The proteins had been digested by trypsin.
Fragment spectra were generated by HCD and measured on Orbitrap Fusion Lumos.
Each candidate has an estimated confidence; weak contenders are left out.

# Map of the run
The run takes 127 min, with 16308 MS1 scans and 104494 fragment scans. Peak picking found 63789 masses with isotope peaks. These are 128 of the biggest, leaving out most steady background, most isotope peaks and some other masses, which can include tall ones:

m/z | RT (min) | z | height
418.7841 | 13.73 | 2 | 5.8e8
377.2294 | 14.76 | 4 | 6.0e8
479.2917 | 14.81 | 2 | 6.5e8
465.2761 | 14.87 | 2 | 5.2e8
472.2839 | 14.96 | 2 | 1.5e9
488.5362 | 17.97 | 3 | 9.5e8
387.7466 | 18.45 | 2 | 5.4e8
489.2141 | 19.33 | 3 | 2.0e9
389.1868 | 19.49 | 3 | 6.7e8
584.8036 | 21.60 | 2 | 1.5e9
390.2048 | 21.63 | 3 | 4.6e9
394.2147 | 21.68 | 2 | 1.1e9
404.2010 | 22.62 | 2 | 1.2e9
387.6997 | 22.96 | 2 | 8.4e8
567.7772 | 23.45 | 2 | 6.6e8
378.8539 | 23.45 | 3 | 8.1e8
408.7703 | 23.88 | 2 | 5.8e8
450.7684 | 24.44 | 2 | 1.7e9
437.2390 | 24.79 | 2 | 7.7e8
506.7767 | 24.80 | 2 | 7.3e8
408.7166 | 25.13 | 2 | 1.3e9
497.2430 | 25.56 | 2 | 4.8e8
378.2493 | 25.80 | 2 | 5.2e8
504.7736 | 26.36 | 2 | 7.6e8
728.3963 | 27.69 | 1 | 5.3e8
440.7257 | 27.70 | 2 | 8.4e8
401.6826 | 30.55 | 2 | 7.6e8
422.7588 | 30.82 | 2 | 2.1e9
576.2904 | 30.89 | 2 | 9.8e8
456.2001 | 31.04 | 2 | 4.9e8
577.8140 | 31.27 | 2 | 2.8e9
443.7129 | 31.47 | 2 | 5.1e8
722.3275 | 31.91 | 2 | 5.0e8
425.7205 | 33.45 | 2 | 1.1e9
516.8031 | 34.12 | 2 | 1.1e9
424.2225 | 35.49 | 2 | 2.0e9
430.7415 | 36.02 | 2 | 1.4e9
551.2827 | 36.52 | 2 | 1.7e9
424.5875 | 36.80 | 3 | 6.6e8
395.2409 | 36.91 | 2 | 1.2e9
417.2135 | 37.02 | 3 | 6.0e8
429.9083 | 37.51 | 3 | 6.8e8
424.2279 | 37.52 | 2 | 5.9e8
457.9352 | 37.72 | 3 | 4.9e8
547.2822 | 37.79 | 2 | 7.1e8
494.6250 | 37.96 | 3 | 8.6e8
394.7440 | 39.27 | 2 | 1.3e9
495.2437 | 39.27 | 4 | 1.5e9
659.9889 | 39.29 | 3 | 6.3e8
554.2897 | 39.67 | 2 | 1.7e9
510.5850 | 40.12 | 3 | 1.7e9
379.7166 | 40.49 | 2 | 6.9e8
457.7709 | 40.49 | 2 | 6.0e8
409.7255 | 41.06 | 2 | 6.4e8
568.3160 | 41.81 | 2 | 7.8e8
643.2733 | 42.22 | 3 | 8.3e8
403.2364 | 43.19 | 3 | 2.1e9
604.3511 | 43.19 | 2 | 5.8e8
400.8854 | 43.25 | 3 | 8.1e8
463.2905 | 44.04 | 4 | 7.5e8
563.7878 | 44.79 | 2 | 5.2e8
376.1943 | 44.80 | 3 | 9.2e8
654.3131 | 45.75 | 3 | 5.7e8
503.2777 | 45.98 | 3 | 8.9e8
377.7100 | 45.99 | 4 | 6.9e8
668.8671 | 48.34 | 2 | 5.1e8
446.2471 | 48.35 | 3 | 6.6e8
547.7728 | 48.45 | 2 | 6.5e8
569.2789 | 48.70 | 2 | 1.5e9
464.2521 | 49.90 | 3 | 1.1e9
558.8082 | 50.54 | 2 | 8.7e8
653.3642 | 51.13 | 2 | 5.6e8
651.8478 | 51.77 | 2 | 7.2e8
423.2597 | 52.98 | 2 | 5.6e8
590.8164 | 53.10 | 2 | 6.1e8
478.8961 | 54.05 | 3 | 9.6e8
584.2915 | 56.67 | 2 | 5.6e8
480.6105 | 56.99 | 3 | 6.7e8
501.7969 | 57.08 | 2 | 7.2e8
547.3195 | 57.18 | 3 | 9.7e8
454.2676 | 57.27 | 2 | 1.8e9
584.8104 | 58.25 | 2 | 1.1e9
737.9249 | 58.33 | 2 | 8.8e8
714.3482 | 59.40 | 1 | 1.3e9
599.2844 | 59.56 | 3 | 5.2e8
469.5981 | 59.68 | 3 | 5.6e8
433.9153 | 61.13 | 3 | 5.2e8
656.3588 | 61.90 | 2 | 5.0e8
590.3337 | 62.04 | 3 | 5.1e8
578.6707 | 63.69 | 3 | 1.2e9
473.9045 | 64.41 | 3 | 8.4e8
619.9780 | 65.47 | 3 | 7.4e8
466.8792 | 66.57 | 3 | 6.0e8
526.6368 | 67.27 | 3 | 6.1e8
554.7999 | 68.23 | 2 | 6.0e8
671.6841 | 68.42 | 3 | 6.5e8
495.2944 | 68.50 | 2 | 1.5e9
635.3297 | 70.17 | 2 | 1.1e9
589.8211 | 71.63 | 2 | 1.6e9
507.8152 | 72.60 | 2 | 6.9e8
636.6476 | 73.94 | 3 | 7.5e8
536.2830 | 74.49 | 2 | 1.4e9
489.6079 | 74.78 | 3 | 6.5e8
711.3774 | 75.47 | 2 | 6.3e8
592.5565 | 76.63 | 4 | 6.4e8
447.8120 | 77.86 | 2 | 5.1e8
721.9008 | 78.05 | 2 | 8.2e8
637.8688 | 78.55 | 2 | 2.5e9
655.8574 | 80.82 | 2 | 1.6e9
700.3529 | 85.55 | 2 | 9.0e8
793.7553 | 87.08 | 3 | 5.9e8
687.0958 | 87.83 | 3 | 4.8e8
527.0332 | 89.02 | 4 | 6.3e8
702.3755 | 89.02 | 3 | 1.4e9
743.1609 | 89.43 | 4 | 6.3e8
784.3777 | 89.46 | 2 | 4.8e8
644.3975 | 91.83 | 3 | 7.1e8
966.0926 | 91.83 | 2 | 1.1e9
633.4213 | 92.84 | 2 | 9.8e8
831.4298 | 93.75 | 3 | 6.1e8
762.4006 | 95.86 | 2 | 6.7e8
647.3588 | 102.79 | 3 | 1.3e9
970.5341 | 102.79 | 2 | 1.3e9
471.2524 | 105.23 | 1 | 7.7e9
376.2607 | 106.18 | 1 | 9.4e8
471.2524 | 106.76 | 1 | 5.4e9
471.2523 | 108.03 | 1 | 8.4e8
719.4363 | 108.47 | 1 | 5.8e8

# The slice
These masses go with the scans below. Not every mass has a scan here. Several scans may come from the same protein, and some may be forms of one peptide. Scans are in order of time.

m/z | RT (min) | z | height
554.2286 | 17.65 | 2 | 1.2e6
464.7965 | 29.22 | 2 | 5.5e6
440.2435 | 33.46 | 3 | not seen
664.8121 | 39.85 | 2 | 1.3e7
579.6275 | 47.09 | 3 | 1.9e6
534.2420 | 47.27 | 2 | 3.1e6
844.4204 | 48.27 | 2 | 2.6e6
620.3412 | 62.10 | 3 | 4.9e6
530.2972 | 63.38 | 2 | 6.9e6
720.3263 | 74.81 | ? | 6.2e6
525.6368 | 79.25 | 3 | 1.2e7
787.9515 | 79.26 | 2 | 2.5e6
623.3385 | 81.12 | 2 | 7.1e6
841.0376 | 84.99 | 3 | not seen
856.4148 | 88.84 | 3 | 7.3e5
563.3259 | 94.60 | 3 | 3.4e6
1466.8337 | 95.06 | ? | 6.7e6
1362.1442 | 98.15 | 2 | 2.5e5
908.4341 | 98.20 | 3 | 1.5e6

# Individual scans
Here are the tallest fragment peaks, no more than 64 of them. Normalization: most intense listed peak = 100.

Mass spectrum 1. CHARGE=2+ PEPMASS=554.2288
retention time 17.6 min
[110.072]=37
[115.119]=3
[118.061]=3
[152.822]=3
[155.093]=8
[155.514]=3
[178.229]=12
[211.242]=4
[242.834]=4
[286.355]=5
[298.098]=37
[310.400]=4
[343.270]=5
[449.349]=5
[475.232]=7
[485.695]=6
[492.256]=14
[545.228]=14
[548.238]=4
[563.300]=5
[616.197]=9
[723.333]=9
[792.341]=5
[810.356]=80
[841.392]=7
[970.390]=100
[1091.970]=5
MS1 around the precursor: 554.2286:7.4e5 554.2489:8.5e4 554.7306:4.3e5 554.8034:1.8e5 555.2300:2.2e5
Annotation: y4 (492.256) | y5 +A (563.300) | y6 +C(+57.02) (723.333) | y7 +S (810.356) | y8 +C(+57.02) (970.390) | y8²⁺ (485.695) | b2 +HC(+57.02) (298.098) | b5 +SC(+57.02)A (616.197) | y4-NH3 (475.232) | y7-H2O (792.341) | precursor-H2O²⁺ (545.228) | imm. H (110.072)
Suggested sequence: HC(+57.02)SC(+57.02)APGYR (high)

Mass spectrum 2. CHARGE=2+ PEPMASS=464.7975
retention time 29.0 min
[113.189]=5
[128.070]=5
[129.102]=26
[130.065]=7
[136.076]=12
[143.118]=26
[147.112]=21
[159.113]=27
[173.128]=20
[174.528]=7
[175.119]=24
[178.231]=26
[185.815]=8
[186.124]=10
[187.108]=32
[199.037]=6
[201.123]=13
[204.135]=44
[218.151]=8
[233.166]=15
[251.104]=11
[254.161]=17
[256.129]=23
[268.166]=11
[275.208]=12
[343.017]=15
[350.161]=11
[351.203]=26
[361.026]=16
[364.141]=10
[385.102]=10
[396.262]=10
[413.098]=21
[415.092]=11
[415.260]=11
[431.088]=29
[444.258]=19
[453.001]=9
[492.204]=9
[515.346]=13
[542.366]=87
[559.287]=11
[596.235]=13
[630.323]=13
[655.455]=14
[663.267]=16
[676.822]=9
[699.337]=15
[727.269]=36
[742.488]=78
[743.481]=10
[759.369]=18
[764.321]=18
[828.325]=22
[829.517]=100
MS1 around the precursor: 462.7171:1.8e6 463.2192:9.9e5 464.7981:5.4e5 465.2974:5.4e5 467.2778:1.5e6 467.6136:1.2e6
Annotation: y1 +K (147.112) | y2 +K (275.208) | y5 +PAV (542.366) | y6 +L (655.455) | y7 +S (742.488) | y8 +S (829.517) | y8²⁺ (415.260) | b2 +VS (187.108) | y1-H2O (129.102) | b3-H2O (256.129) | a2 (159.113) | internal PAV (268.166) | internal PAVK (396.262)
Suggested sequence: VSSLPAVKK (high)

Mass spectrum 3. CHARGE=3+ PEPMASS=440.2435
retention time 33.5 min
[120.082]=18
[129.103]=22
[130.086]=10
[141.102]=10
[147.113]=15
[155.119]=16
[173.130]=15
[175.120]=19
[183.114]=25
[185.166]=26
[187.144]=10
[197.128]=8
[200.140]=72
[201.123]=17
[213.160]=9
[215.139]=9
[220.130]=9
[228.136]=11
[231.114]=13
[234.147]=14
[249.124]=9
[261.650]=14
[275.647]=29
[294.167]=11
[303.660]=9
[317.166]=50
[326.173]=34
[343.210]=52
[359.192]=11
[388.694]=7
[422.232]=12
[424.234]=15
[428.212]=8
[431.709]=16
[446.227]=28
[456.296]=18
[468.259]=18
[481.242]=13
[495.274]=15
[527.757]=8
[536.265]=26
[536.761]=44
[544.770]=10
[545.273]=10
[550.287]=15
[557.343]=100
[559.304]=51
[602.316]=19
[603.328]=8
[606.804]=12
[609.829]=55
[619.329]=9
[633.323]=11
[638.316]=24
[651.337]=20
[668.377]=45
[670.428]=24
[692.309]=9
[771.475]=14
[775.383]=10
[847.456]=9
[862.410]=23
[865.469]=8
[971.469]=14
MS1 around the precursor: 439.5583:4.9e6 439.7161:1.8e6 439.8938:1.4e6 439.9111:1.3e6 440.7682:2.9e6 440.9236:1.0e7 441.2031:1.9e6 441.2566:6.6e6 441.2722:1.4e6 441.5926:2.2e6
Annotation: y1 +R (175.120) | y5 (633.323) | y5²⁺ (317.166) | y8²⁺ +LSR (495.274) | y9²⁺ +Q (559.304) | y10²⁺ +T (609.829) | b2 +VT (201.123) | b2-H2O (183.114) | b6-NH3 (668.377) | a2 (173.130)
Suggested sequence: VTQLSREELSR via the M+1 peak (high)

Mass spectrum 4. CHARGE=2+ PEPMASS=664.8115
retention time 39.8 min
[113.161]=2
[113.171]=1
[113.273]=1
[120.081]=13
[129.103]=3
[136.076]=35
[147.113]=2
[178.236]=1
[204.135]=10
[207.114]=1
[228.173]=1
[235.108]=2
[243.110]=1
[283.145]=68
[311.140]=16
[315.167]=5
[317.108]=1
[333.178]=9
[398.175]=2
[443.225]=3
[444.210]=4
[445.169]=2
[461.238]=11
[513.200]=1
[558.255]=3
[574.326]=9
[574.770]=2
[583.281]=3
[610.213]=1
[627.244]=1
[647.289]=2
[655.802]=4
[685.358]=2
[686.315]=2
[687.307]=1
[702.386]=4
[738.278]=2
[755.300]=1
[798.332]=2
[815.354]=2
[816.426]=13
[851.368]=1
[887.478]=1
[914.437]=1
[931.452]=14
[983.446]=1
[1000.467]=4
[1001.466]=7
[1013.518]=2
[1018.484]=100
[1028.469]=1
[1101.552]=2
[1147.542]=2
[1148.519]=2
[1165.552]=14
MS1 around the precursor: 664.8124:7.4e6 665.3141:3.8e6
Annotation: y1 +K (147.113) | y2 +G (204.135) | y3 +E (333.178) | y4 +Q (461.238) | y5 +L (574.326) | y6 +Q (702.386) | y7 +N (816.426) | y8 +D (931.452) | y9 +S (1018.484) | y10 +F (1165.552) | y10²⁺ (583.281) | b2 +YF (311.140) | b3 +S (398.175) | b4 +D (513.200) | b5 +N (627.244) | b6 +Q (755.300) | y1-H2O (129.103) | y3-H2O (315.167) | y4-H2O (443.225) | y4-NH3 (444.210) | y6-NH3 (685.358) | y9-H2O (1000.467) | y9-NH3 (1001.466) | y10-H2O (1147.542) | y10-NH3 (1148.519) | y10-NH3²⁺ (574.770) | b5-NH3 (610.213) | b6-NH3 (738.278) | b7-NH3 (851.368) | a2 (283.145) | precursor-H2O²⁺ (655.802) | internal FS-CO (207.114) | internal FS (235.108) | internal NQ (243.110) | internal SDN (317.108) | internal SDNQ (445.169) | imm. F (120.081) | imm. Y (136.076)
Suggested sequence: YFSDNQLQEGK (high)

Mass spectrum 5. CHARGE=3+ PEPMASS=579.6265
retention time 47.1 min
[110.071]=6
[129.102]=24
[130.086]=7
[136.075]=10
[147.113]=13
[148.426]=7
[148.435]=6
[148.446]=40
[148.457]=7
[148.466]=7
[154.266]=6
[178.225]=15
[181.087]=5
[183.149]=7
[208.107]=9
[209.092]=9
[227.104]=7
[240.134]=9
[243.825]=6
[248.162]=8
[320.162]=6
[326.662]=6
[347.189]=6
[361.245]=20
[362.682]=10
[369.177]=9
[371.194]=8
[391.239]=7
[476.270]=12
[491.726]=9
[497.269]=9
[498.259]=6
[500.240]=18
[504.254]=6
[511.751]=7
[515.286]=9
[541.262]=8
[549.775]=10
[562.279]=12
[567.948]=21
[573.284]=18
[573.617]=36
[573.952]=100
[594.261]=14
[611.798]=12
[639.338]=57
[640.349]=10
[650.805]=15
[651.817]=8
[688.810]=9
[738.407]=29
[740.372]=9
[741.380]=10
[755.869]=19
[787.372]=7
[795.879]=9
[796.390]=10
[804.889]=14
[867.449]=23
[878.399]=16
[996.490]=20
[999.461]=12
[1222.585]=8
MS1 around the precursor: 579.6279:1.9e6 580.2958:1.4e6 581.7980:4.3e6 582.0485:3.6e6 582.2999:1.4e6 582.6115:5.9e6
Annotation: y1 +K (147.113) | y2 +T (248.162) | y3 +L (361.245) | y4 +D (476.270) | y5 +Y (639.338) | y6 +V (738.407) | y7 +E (867.449) | y8 +E (996.490) | y10 +PE (1222.585) | y10²⁺ (611.798) | y12²⁺ +KE (740.372) | y13²⁺ +E (804.889) | b4 (515.286) | b6 +PE (741.380) | b6²⁺ (371.194) | b8 +EE (999.461) | b8²⁺ (500.240) | b9²⁺ +V (549.775) | b11²⁺ +YD (688.810) | b13²⁺ +LT (795.879) | y1-H2O (129.102) | y1-NH3 (130.086) | b2-H2O (240.134) | b4-H2O (497.269) | b4-NH3 (498.259) | b6-NH3²⁺ (362.682) | b8-NH3²⁺ (491.726) | b9-NH3²⁺ (541.262) | b13-NH3²⁺ (787.372) | precursor-H2O³⁺ (573.617) | precursor-NH3³⁺ (573.952) | internal EP-H2O (209.092) | internal EP (227.104) | imm. Y (136.075)
Suggested sequence: KEKEPEEEVYDLTK (high)

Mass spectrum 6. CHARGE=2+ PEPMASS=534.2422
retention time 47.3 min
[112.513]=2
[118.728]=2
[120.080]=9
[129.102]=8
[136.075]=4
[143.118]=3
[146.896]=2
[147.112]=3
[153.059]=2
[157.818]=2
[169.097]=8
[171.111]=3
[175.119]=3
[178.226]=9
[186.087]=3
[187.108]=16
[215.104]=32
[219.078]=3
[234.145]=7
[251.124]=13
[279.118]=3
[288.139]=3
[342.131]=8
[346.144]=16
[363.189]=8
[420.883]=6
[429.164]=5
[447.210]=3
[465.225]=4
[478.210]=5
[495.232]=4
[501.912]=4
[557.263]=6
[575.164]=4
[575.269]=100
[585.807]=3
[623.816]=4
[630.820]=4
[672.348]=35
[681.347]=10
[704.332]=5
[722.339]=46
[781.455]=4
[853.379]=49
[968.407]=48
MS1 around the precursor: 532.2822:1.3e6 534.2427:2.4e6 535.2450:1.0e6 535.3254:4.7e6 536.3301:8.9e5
Annotation: y1 +K (147.112) | y2 +S (234.145) | y3 +E (363.189) | y5 +PD (575.269) | y5²⁺ (288.139) | y6 +F (722.339) | y7 +M (853.379) | y8 +D (968.407) | b2 +VD (215.104) | b3 +M (346.144) | y1-H2O (129.102) | y5-H2O (557.263) | y6-H2O (704.332) | a2 (187.108) | internal MF-CO (251.124) | internal MF (279.118) | internal PDE (342.131) | internal PDES (429.164) | imm. F (120.080)
Suggested sequence: VDMFPDESK (high)

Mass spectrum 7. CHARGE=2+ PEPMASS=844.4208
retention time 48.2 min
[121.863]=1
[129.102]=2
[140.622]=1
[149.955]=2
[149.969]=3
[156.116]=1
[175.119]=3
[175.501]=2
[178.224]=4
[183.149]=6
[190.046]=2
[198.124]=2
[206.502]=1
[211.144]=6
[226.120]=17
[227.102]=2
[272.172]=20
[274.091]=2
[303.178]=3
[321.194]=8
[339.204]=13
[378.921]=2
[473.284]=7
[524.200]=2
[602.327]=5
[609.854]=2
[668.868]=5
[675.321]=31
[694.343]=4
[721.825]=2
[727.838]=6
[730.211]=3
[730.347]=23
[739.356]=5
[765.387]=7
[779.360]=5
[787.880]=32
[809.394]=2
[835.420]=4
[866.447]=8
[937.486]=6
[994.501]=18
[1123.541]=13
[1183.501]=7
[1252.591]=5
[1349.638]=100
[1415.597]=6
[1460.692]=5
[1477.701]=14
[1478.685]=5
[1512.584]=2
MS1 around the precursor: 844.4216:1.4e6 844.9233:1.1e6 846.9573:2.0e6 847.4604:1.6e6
Annotation: y1 +R (175.119) | y2 +Q (303.178) | y4 +GI (473.284) | y5 +E (602.327) | y6 +Y (765.387) | y7 +T (866.447) | y8 +A (937.486) | y9 +G (994.501) | y10 +E (1123.541) | y11 +E (1252.591) | y12 +P (1349.638) | y12²⁺ (675.321) | y13 +Q (1477.701) | y13²⁺ (739.356) | y14²⁺ +P (787.880) | b2 +LP (211.144) | b3 +Q (339.204) | b6 +PEE (694.343) | y13-H2O²⁺ (730.347) | y14-NH3²⁺ (779.360) | b3-H2O (321.194) | a2 (183.149) | precursor-H2O²⁺ (835.420) | internal PQ-CO (198.124) | internal PQ (226.120) | internal PE (227.102)
Suggested sequence: LPQPEEGATYEGIQR (high)

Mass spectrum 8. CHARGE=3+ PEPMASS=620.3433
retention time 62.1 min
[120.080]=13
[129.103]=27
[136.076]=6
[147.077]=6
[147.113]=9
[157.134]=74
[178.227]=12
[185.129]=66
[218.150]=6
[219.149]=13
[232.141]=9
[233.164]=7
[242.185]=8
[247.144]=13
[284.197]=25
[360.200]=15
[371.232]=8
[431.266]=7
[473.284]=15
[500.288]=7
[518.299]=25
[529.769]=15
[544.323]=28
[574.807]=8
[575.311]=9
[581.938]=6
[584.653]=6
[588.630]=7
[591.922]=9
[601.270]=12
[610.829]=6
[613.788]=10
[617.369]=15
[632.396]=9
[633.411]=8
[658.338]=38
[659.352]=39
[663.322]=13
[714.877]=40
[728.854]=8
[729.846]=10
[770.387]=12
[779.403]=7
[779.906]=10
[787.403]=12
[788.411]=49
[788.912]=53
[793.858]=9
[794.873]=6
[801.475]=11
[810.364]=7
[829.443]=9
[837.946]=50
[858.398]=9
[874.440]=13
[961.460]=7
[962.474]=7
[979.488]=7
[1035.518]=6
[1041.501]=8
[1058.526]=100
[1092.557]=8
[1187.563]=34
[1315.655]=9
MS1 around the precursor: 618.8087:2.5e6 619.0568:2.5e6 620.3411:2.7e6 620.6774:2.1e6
Annotation: y2 +GR (232.141) | y3 +Q (360.200) | y4 +L (473.284) | y5 +A (544.323) | y6 +D (659.352) | y7 +Q (787.403) | y8 +S (874.440) | y10 +PS (1058.526) | y10²⁺ (529.769) | y11 +E (1187.563) | y12 +K (1315.655) | y13²⁺ +I (714.877) | y14²⁺ +F (788.411) | y15²⁺ +V (837.946) | b2 +AL (185.129) | b3 +V (284.197) | b4 +F (431.266) | y7-NH3 (770.387) | y10-NH3 (1041.501) | y14-H2O²⁺ (779.403) | y14-NH3²⁺ (779.906) | a2 (157.134) | internal VF-CO (219.149) | internal IK (242.185) | internal VF (247.144) | internal IKE (371.232) | internal FIKE (518.299) | imm. F (120.080) | y14²⁺+i (788.912)
Suggested sequence: ALVFIKEPSSQDALQGR (medium); alternatively AIVFIKEPSSQDALQGR (very low)
The sequence fits with Ile and with Leu.

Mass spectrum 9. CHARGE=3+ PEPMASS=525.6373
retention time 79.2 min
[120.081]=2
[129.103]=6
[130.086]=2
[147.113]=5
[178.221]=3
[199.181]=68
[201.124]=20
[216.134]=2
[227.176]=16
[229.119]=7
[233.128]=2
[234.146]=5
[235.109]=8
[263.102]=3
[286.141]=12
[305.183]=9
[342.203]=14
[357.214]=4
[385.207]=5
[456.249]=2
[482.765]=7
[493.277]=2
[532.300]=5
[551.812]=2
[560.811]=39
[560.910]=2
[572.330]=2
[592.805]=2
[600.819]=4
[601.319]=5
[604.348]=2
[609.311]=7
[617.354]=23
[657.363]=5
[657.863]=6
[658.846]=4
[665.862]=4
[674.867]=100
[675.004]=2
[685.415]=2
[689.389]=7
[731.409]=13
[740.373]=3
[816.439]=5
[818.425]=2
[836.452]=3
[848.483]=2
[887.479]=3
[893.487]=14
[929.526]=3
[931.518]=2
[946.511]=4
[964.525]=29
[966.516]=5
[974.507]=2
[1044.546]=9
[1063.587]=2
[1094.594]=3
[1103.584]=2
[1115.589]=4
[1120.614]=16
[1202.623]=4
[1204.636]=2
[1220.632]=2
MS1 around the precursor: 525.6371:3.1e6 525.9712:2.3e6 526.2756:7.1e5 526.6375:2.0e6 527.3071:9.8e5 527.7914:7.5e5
Annotation: y1 +K (147.113) | y2 +S (234.146) | y3 +A (305.183) | y8 (893.487) | y9 +A (964.525) | y9²⁺ (482.765) | y10 +V (1063.587) | y10²⁺ (532.300) | y11 +G (1120.614) | y11²⁺ (560.811) | y12²⁺ +I (617.354) | y13²⁺ +D (674.867) | y14²⁺ +I (731.409) | b2 +LI (227.176) | b3 +D (342.203) | y1-H2O (129.103) | y1-NH3 (130.086) | y2-H2O (216.134) | y9-H2O (946.511) | y11-NH3 (1103.584) | y13-H2O²⁺ (665.862) | a2 (199.181) | internal ID-CO (201.124) | internal ID (229.119) | internal DIG (286.141) | internal DIGV (385.207) | imm. F (120.081)
Suggested sequence: LIDIGVAGFRIDASK (medium); alternatively LIDIGVAGFRLDASK (very low)
The sequence fits with Ile and with Leu.

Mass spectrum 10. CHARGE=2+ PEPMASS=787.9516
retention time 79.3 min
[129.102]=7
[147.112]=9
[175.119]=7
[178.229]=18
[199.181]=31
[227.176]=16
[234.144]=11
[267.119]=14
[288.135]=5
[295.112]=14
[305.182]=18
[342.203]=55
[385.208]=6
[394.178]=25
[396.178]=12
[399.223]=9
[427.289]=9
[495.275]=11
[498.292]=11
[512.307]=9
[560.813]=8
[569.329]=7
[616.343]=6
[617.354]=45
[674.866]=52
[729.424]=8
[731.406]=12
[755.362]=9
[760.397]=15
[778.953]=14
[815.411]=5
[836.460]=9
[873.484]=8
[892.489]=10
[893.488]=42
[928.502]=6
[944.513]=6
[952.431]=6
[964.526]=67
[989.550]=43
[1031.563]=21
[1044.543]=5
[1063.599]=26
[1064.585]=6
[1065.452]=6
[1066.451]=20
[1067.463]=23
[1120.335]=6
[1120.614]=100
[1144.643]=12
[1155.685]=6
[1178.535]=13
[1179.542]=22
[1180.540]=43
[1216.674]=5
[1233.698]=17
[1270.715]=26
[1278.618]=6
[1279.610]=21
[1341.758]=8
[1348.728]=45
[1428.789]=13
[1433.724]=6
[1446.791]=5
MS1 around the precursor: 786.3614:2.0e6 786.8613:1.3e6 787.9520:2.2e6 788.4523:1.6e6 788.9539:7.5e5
Annotation: y1 +K (147.112) | y2 +S (234.144) | y3 +A (305.182) | y7 (836.460) | y8 +G (893.488) | y9 +A (964.526) | y10 +V (1063.599) | y11 +G (1120.614) | y11²⁺ (560.813) | y12 +I (1233.698) | y12²⁺ (617.354) | y13 +D (1348.728) | y13²⁺ (674.866) | y14²⁺ +I (731.406) | b2 +LI (227.176) | b3 +D (342.203) | b5 +IG (512.307) | b11 (1155.685) | b12 +D (1270.715) | b13 +A (1341.758) | b14 +S (1428.789) | y1-H2O (129.102) | y12-NH3 (1216.674) | a2 (199.181) | precursor-H2O²⁺ (778.953) | internal DIGV (385.208) | internal IDIG (399.223)
Suggested sequence: LIDIGVAGFRIDASK (medium); alternatively LIDIGVAGFRLDASK (very low)
The sequence fits with Ile and with Leu.
Probably mixed in: EWTLM(+15.99)LHGTQSAPYIDQVVR, 3+, precursor 787.40. Ions: y1 (175.119) | y5 (616.343) | y6 (729.424) | y7 (892.489) | y8 (989.550)

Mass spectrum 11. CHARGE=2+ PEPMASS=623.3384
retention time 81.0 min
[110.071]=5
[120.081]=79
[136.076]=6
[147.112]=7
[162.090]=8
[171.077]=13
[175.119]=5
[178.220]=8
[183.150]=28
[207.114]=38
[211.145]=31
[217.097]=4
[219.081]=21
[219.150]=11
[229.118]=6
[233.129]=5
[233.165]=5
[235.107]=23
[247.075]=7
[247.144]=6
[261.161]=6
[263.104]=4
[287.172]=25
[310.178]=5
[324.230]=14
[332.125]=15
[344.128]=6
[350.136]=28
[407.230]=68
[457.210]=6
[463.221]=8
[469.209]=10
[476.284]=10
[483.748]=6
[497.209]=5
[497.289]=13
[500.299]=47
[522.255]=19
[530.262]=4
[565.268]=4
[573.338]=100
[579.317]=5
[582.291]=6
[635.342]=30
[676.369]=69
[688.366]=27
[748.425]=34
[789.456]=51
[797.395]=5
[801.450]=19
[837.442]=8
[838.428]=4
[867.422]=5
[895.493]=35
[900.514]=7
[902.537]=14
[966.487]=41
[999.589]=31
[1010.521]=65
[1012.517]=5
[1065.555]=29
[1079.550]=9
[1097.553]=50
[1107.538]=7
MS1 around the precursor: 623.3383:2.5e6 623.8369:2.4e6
Annotation: y1 +K (147.112) | y5 (579.317) | y6 +P (676.369) | y7 +L (789.456) | y8 +I (902.537) | y9 +P (999.589) | y9²⁺ (500.299) | b2 +DM (247.075) | b3 +P (344.128) | b4 +I (457.210) | a2 (219.081) | internal PIL (324.230) | internal PGEVF (530.262) | imm. F (120.081)
Suggested sequence: DMPILPGEVFK (fairly high)

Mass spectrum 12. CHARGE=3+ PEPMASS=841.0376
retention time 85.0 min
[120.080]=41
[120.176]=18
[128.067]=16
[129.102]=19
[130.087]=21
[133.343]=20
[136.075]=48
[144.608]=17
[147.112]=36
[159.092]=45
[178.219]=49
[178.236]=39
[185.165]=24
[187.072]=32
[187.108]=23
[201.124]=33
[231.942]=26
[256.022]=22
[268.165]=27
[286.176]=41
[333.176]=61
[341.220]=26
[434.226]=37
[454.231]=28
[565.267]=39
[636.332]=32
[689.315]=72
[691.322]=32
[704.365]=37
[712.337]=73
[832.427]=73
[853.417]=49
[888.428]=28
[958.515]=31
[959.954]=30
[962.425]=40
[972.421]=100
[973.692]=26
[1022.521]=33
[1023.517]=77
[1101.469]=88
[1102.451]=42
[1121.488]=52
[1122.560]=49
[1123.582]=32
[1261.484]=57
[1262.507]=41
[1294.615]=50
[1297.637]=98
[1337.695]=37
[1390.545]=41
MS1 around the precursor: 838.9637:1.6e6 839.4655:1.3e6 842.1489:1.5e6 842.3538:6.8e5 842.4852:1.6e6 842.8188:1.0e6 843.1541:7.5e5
Annotation: y1 +K (147.112) | y3 +GE (333.176) | y4 +T (434.226) | y5 +M (565.267) | y6 +F (712.337) | y8 +ME (972.421) | y9 +E (1101.469) | y10 +C(+57.02) (1261.484) | y11 +E (1390.545) | b3 +VIQ (341.220) | b7 (832.427) | y1-H2O (129.102) | y1-NH3 (130.087) | a2 (185.165) | imm. F (120.080)
Suggested sequence: VIQNEFTLGEEC(+57.02)EMEFMTGEK (high)

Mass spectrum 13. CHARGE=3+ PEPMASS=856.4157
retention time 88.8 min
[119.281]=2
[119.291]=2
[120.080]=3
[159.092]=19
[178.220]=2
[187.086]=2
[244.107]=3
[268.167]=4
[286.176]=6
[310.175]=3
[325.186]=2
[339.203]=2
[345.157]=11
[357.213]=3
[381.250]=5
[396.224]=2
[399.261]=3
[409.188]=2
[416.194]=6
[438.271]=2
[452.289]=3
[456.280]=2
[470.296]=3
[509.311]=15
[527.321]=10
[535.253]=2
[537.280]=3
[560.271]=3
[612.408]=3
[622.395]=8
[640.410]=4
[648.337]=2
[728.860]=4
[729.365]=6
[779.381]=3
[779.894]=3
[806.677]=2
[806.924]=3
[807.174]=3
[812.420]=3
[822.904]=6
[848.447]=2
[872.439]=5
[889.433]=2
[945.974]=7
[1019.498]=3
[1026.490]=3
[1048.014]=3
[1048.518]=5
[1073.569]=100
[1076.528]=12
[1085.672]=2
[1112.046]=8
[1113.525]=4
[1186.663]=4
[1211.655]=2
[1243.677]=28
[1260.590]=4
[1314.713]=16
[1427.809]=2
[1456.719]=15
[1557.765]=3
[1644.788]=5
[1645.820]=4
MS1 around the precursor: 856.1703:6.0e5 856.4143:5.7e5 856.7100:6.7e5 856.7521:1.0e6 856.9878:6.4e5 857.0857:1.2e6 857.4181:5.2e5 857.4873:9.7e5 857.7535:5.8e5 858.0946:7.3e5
Annotation: y2 +YK (310.175) | y4 +SY (560.271) | y7 +DTI (889.433) | y8 +H (1026.490) | y9 +S (1113.525) | y10 +F (1260.590) | y12 +PV (1456.719) | y12²⁺ (728.860) | y13 +T (1557.765) | y13²⁺ (779.381) | y14 +S (1644.788) | y14²⁺ (822.904) | y15²⁺ +V (872.439) | y16²⁺ +F (945.974) | y17²⁺ +F (1019.498) | y19²⁺ +GG (1076.528) | y20²⁺ +A (1112.046) | b3 +TGW (345.157) | b4 +A (416.194) | b20²⁺ (1048.014) | internal GGFF (409.188) | imm. F (120.080) | imm. W (159.092) | y12²⁺+i (729.365) | b20²⁺+i (1048.518)
Suggested sequence: TGWAGGFFVSTPVFSHDTISYYK (high)
Probably mixed in: AITIAGIPQSIIEC(+57.02)VK, 2+, precursor 856.99. Ions: b3 (286.176) | b4 (399.261) | b5 (470.296) | b6 (527.321) | y4 (535.253) | y5 (648.337) | y9 (1073.569) | y11 (1243.677) | y12 (1314.713)

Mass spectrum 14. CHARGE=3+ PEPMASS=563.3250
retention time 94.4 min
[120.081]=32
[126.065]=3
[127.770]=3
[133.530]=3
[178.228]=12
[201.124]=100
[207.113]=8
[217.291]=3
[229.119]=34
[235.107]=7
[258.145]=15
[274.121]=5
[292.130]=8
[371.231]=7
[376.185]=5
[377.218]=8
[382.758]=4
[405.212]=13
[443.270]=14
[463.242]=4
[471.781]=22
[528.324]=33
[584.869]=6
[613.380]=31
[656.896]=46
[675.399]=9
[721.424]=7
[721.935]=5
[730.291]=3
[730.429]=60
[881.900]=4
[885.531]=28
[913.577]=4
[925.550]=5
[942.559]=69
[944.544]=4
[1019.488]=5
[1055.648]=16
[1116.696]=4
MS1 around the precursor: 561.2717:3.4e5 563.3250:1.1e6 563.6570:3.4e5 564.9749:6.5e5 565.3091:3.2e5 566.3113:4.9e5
Annotation: y3 +C(+57.02)RK (463.242) | y5 +IV (675.399) | y7 +PL (885.531) | y7²⁺ (443.270) | y8 +G (942.559) | y8²⁺ (471.781) | y9 +I (1055.648) | y9²⁺ (528.324) | y10²⁺ +L (584.869) | y11²⁺ +G (613.380) | y12²⁺ +S (656.896) | y13²⁺ +F (730.429) | b2 +DL (229.119) | b3 +F (376.185) | y13-H2O²⁺ (721.424) | a2 (201.124) | internal FS-CO (207.113) | internal FS (235.107) | internal SGL (258.145) | internal FSG-H2O (274.121) | internal FSG (292.130) | internal SGLI (371.231) | internal LFSG (405.212) | imm. F (120.081)
Suggested sequence: DLFSGLIGPLIVC(+57.02)RK (high)

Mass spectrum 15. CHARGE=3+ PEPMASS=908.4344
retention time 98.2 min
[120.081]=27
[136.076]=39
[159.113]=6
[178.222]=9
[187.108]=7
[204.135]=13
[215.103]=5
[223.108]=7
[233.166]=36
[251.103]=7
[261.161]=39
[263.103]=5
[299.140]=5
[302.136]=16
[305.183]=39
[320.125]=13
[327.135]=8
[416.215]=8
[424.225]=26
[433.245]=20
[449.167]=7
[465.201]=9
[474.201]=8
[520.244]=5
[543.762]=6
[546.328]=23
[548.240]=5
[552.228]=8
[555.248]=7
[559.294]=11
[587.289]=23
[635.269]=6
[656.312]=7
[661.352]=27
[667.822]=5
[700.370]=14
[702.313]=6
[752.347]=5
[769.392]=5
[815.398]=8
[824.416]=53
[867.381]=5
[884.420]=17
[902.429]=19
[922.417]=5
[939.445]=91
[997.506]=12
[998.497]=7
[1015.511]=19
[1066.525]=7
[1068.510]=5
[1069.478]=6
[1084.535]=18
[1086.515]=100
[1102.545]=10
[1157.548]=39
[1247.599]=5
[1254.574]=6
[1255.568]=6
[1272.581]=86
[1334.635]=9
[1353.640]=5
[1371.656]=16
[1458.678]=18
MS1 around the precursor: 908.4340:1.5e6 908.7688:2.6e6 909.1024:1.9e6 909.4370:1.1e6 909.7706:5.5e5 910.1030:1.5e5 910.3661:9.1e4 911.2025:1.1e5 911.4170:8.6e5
Annotation: y2 +GK (204.135) | y3 +T (305.183) | y4 +Q (433.245) | y5 +L (546.328) | y6 +D (661.352) | y7 +Y (824.416) | y8 +D (939.445) | y9 +F (1086.515) | y9²⁺ (543.762) | y10 +A (1157.548) | y11 +D (1272.581) | y12 +V (1371.656) | y13 +S (1458.678) | b2 +IF (261.161) | b3 +Y (424.225) | b4 +Y (587.289) | b5 +I (700.370) | b6 +D (815.398) | b7 +S (902.429) | b8 +L (1015.511) | b9 +S (1102.545) | y2-NH3 (187.108) | y4-NH3 (416.215) | y8-NH3 (922.417) | y9-H2O (1068.510) | y9-NH3 (1069.478) | y11-H2O (1254.574) | y11-NH3 (1255.568) | y12-H2O (1353.640) | b7-H2O (884.420) | b8-H2O (997.506) | b9-H2O (1084.535) | b10-H2O (1247.599) | b11-H2O (1334.635) | a2 (233.166) | a4 (559.294) | internal VD (215.103) | internal SY-CO (223.108) | internal SY (251.103) | internal FD (263.103) | internal YY-CO (299.140) | internal SVD (302.136) | internal YY (327.135) | internal DAFD (449.167) | internal YSVD (465.201) | internal FYY (474.201) | internal YDLQ (520.244) | internal YYID (555.248) | imm. F (120.081) | imm. Y (136.076)
Suggested sequence: IFYYIDSLSYSVDAFDYDLQTGK (high)

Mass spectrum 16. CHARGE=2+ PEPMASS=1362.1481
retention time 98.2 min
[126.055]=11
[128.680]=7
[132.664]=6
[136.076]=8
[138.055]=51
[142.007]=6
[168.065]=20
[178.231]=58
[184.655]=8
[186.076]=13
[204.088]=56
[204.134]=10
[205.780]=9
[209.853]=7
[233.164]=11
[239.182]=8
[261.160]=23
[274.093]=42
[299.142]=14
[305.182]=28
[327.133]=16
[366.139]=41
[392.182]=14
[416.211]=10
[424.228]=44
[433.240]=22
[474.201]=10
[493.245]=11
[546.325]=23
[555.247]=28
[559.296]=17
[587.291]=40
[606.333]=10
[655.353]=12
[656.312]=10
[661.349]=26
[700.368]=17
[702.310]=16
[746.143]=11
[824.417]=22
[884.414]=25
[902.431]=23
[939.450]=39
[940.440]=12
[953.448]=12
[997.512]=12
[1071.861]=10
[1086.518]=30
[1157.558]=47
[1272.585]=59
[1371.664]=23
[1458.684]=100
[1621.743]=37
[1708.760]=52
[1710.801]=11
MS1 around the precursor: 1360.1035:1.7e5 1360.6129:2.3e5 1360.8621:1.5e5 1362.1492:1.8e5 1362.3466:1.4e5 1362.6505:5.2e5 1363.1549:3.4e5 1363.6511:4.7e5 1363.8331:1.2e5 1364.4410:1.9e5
The same neutral mass as scan 15, in a different charge state and at about the same time. Shared peaks include that scan's y6, y7, y8, y9, y10, y11, y12 and y13.
Annotation: y2 +GK (204.134) | y3 +T (305.182) | y4 +Q (433.240) | y5 +L (546.325) | y6 +D (661.349) | y7 +Y (824.417) | y8 +D (939.450) | y9 +F (1086.518) | y10 +A (1157.558) | y11 +D (1272.585) | y12 +V (1371.664) | y13 +S (1458.684) | y14 +Y (1621.743) | y15 +S (1708.760) | b2 +IF (261.160) | b3 +Y (424.228) | b4 +Y (587.291) | b5 +I (700.368) | b7 +DS (902.431) | y4-NH3 (416.211) | b7-H2O (884.414) | b8-H2O (997.512) | a2 (233.164) | a4 (559.296) | internal YY-CO (299.142) | internal YY (327.133) | internal YID (392.182) | internal FYY (474.201) | internal YYID (555.247) | imm. Y (136.076)
Suggested sequence: IFYYIDSLSYSVDAFDYDLQTGK (high)

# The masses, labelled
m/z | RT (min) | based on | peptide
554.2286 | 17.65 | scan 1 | HC(+57.02)SC(+57.02)APGYR
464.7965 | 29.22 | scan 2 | VSSLPAVKK
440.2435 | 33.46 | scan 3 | VTQLSREELSR via the M+1 peak
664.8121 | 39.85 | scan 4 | YFSDNQLQEGK
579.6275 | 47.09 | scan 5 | KEKEPEEEVYDLTK
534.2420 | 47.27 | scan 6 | VDMFPDESK
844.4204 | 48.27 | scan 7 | LPQPEEGATYEGIQR
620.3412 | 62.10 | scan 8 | ALVFIKEPSSQDALQGR (I or L uncertain)
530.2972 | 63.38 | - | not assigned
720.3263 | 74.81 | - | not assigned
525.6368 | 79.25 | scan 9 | LIDIGVAGFRIDASK (I or L uncertain)
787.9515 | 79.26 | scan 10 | LIDIGVAGFRIDASK (I or L uncertain)
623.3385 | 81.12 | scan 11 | DMPILPGEVFK
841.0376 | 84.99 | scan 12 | VIQNEFTLGEEC(+57.02)EMEFMTGEK
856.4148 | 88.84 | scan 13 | TGWAGGFFVSTPVFSHDTISYYK
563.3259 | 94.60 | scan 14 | DLFSGLIGPLIVC(+57.02)RK
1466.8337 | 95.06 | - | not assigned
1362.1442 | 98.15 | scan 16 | IFYYIDSLSYSVDAFDYDLQTGK
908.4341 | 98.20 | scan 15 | IFYYIDSLSYSVDAFDYDLQTGK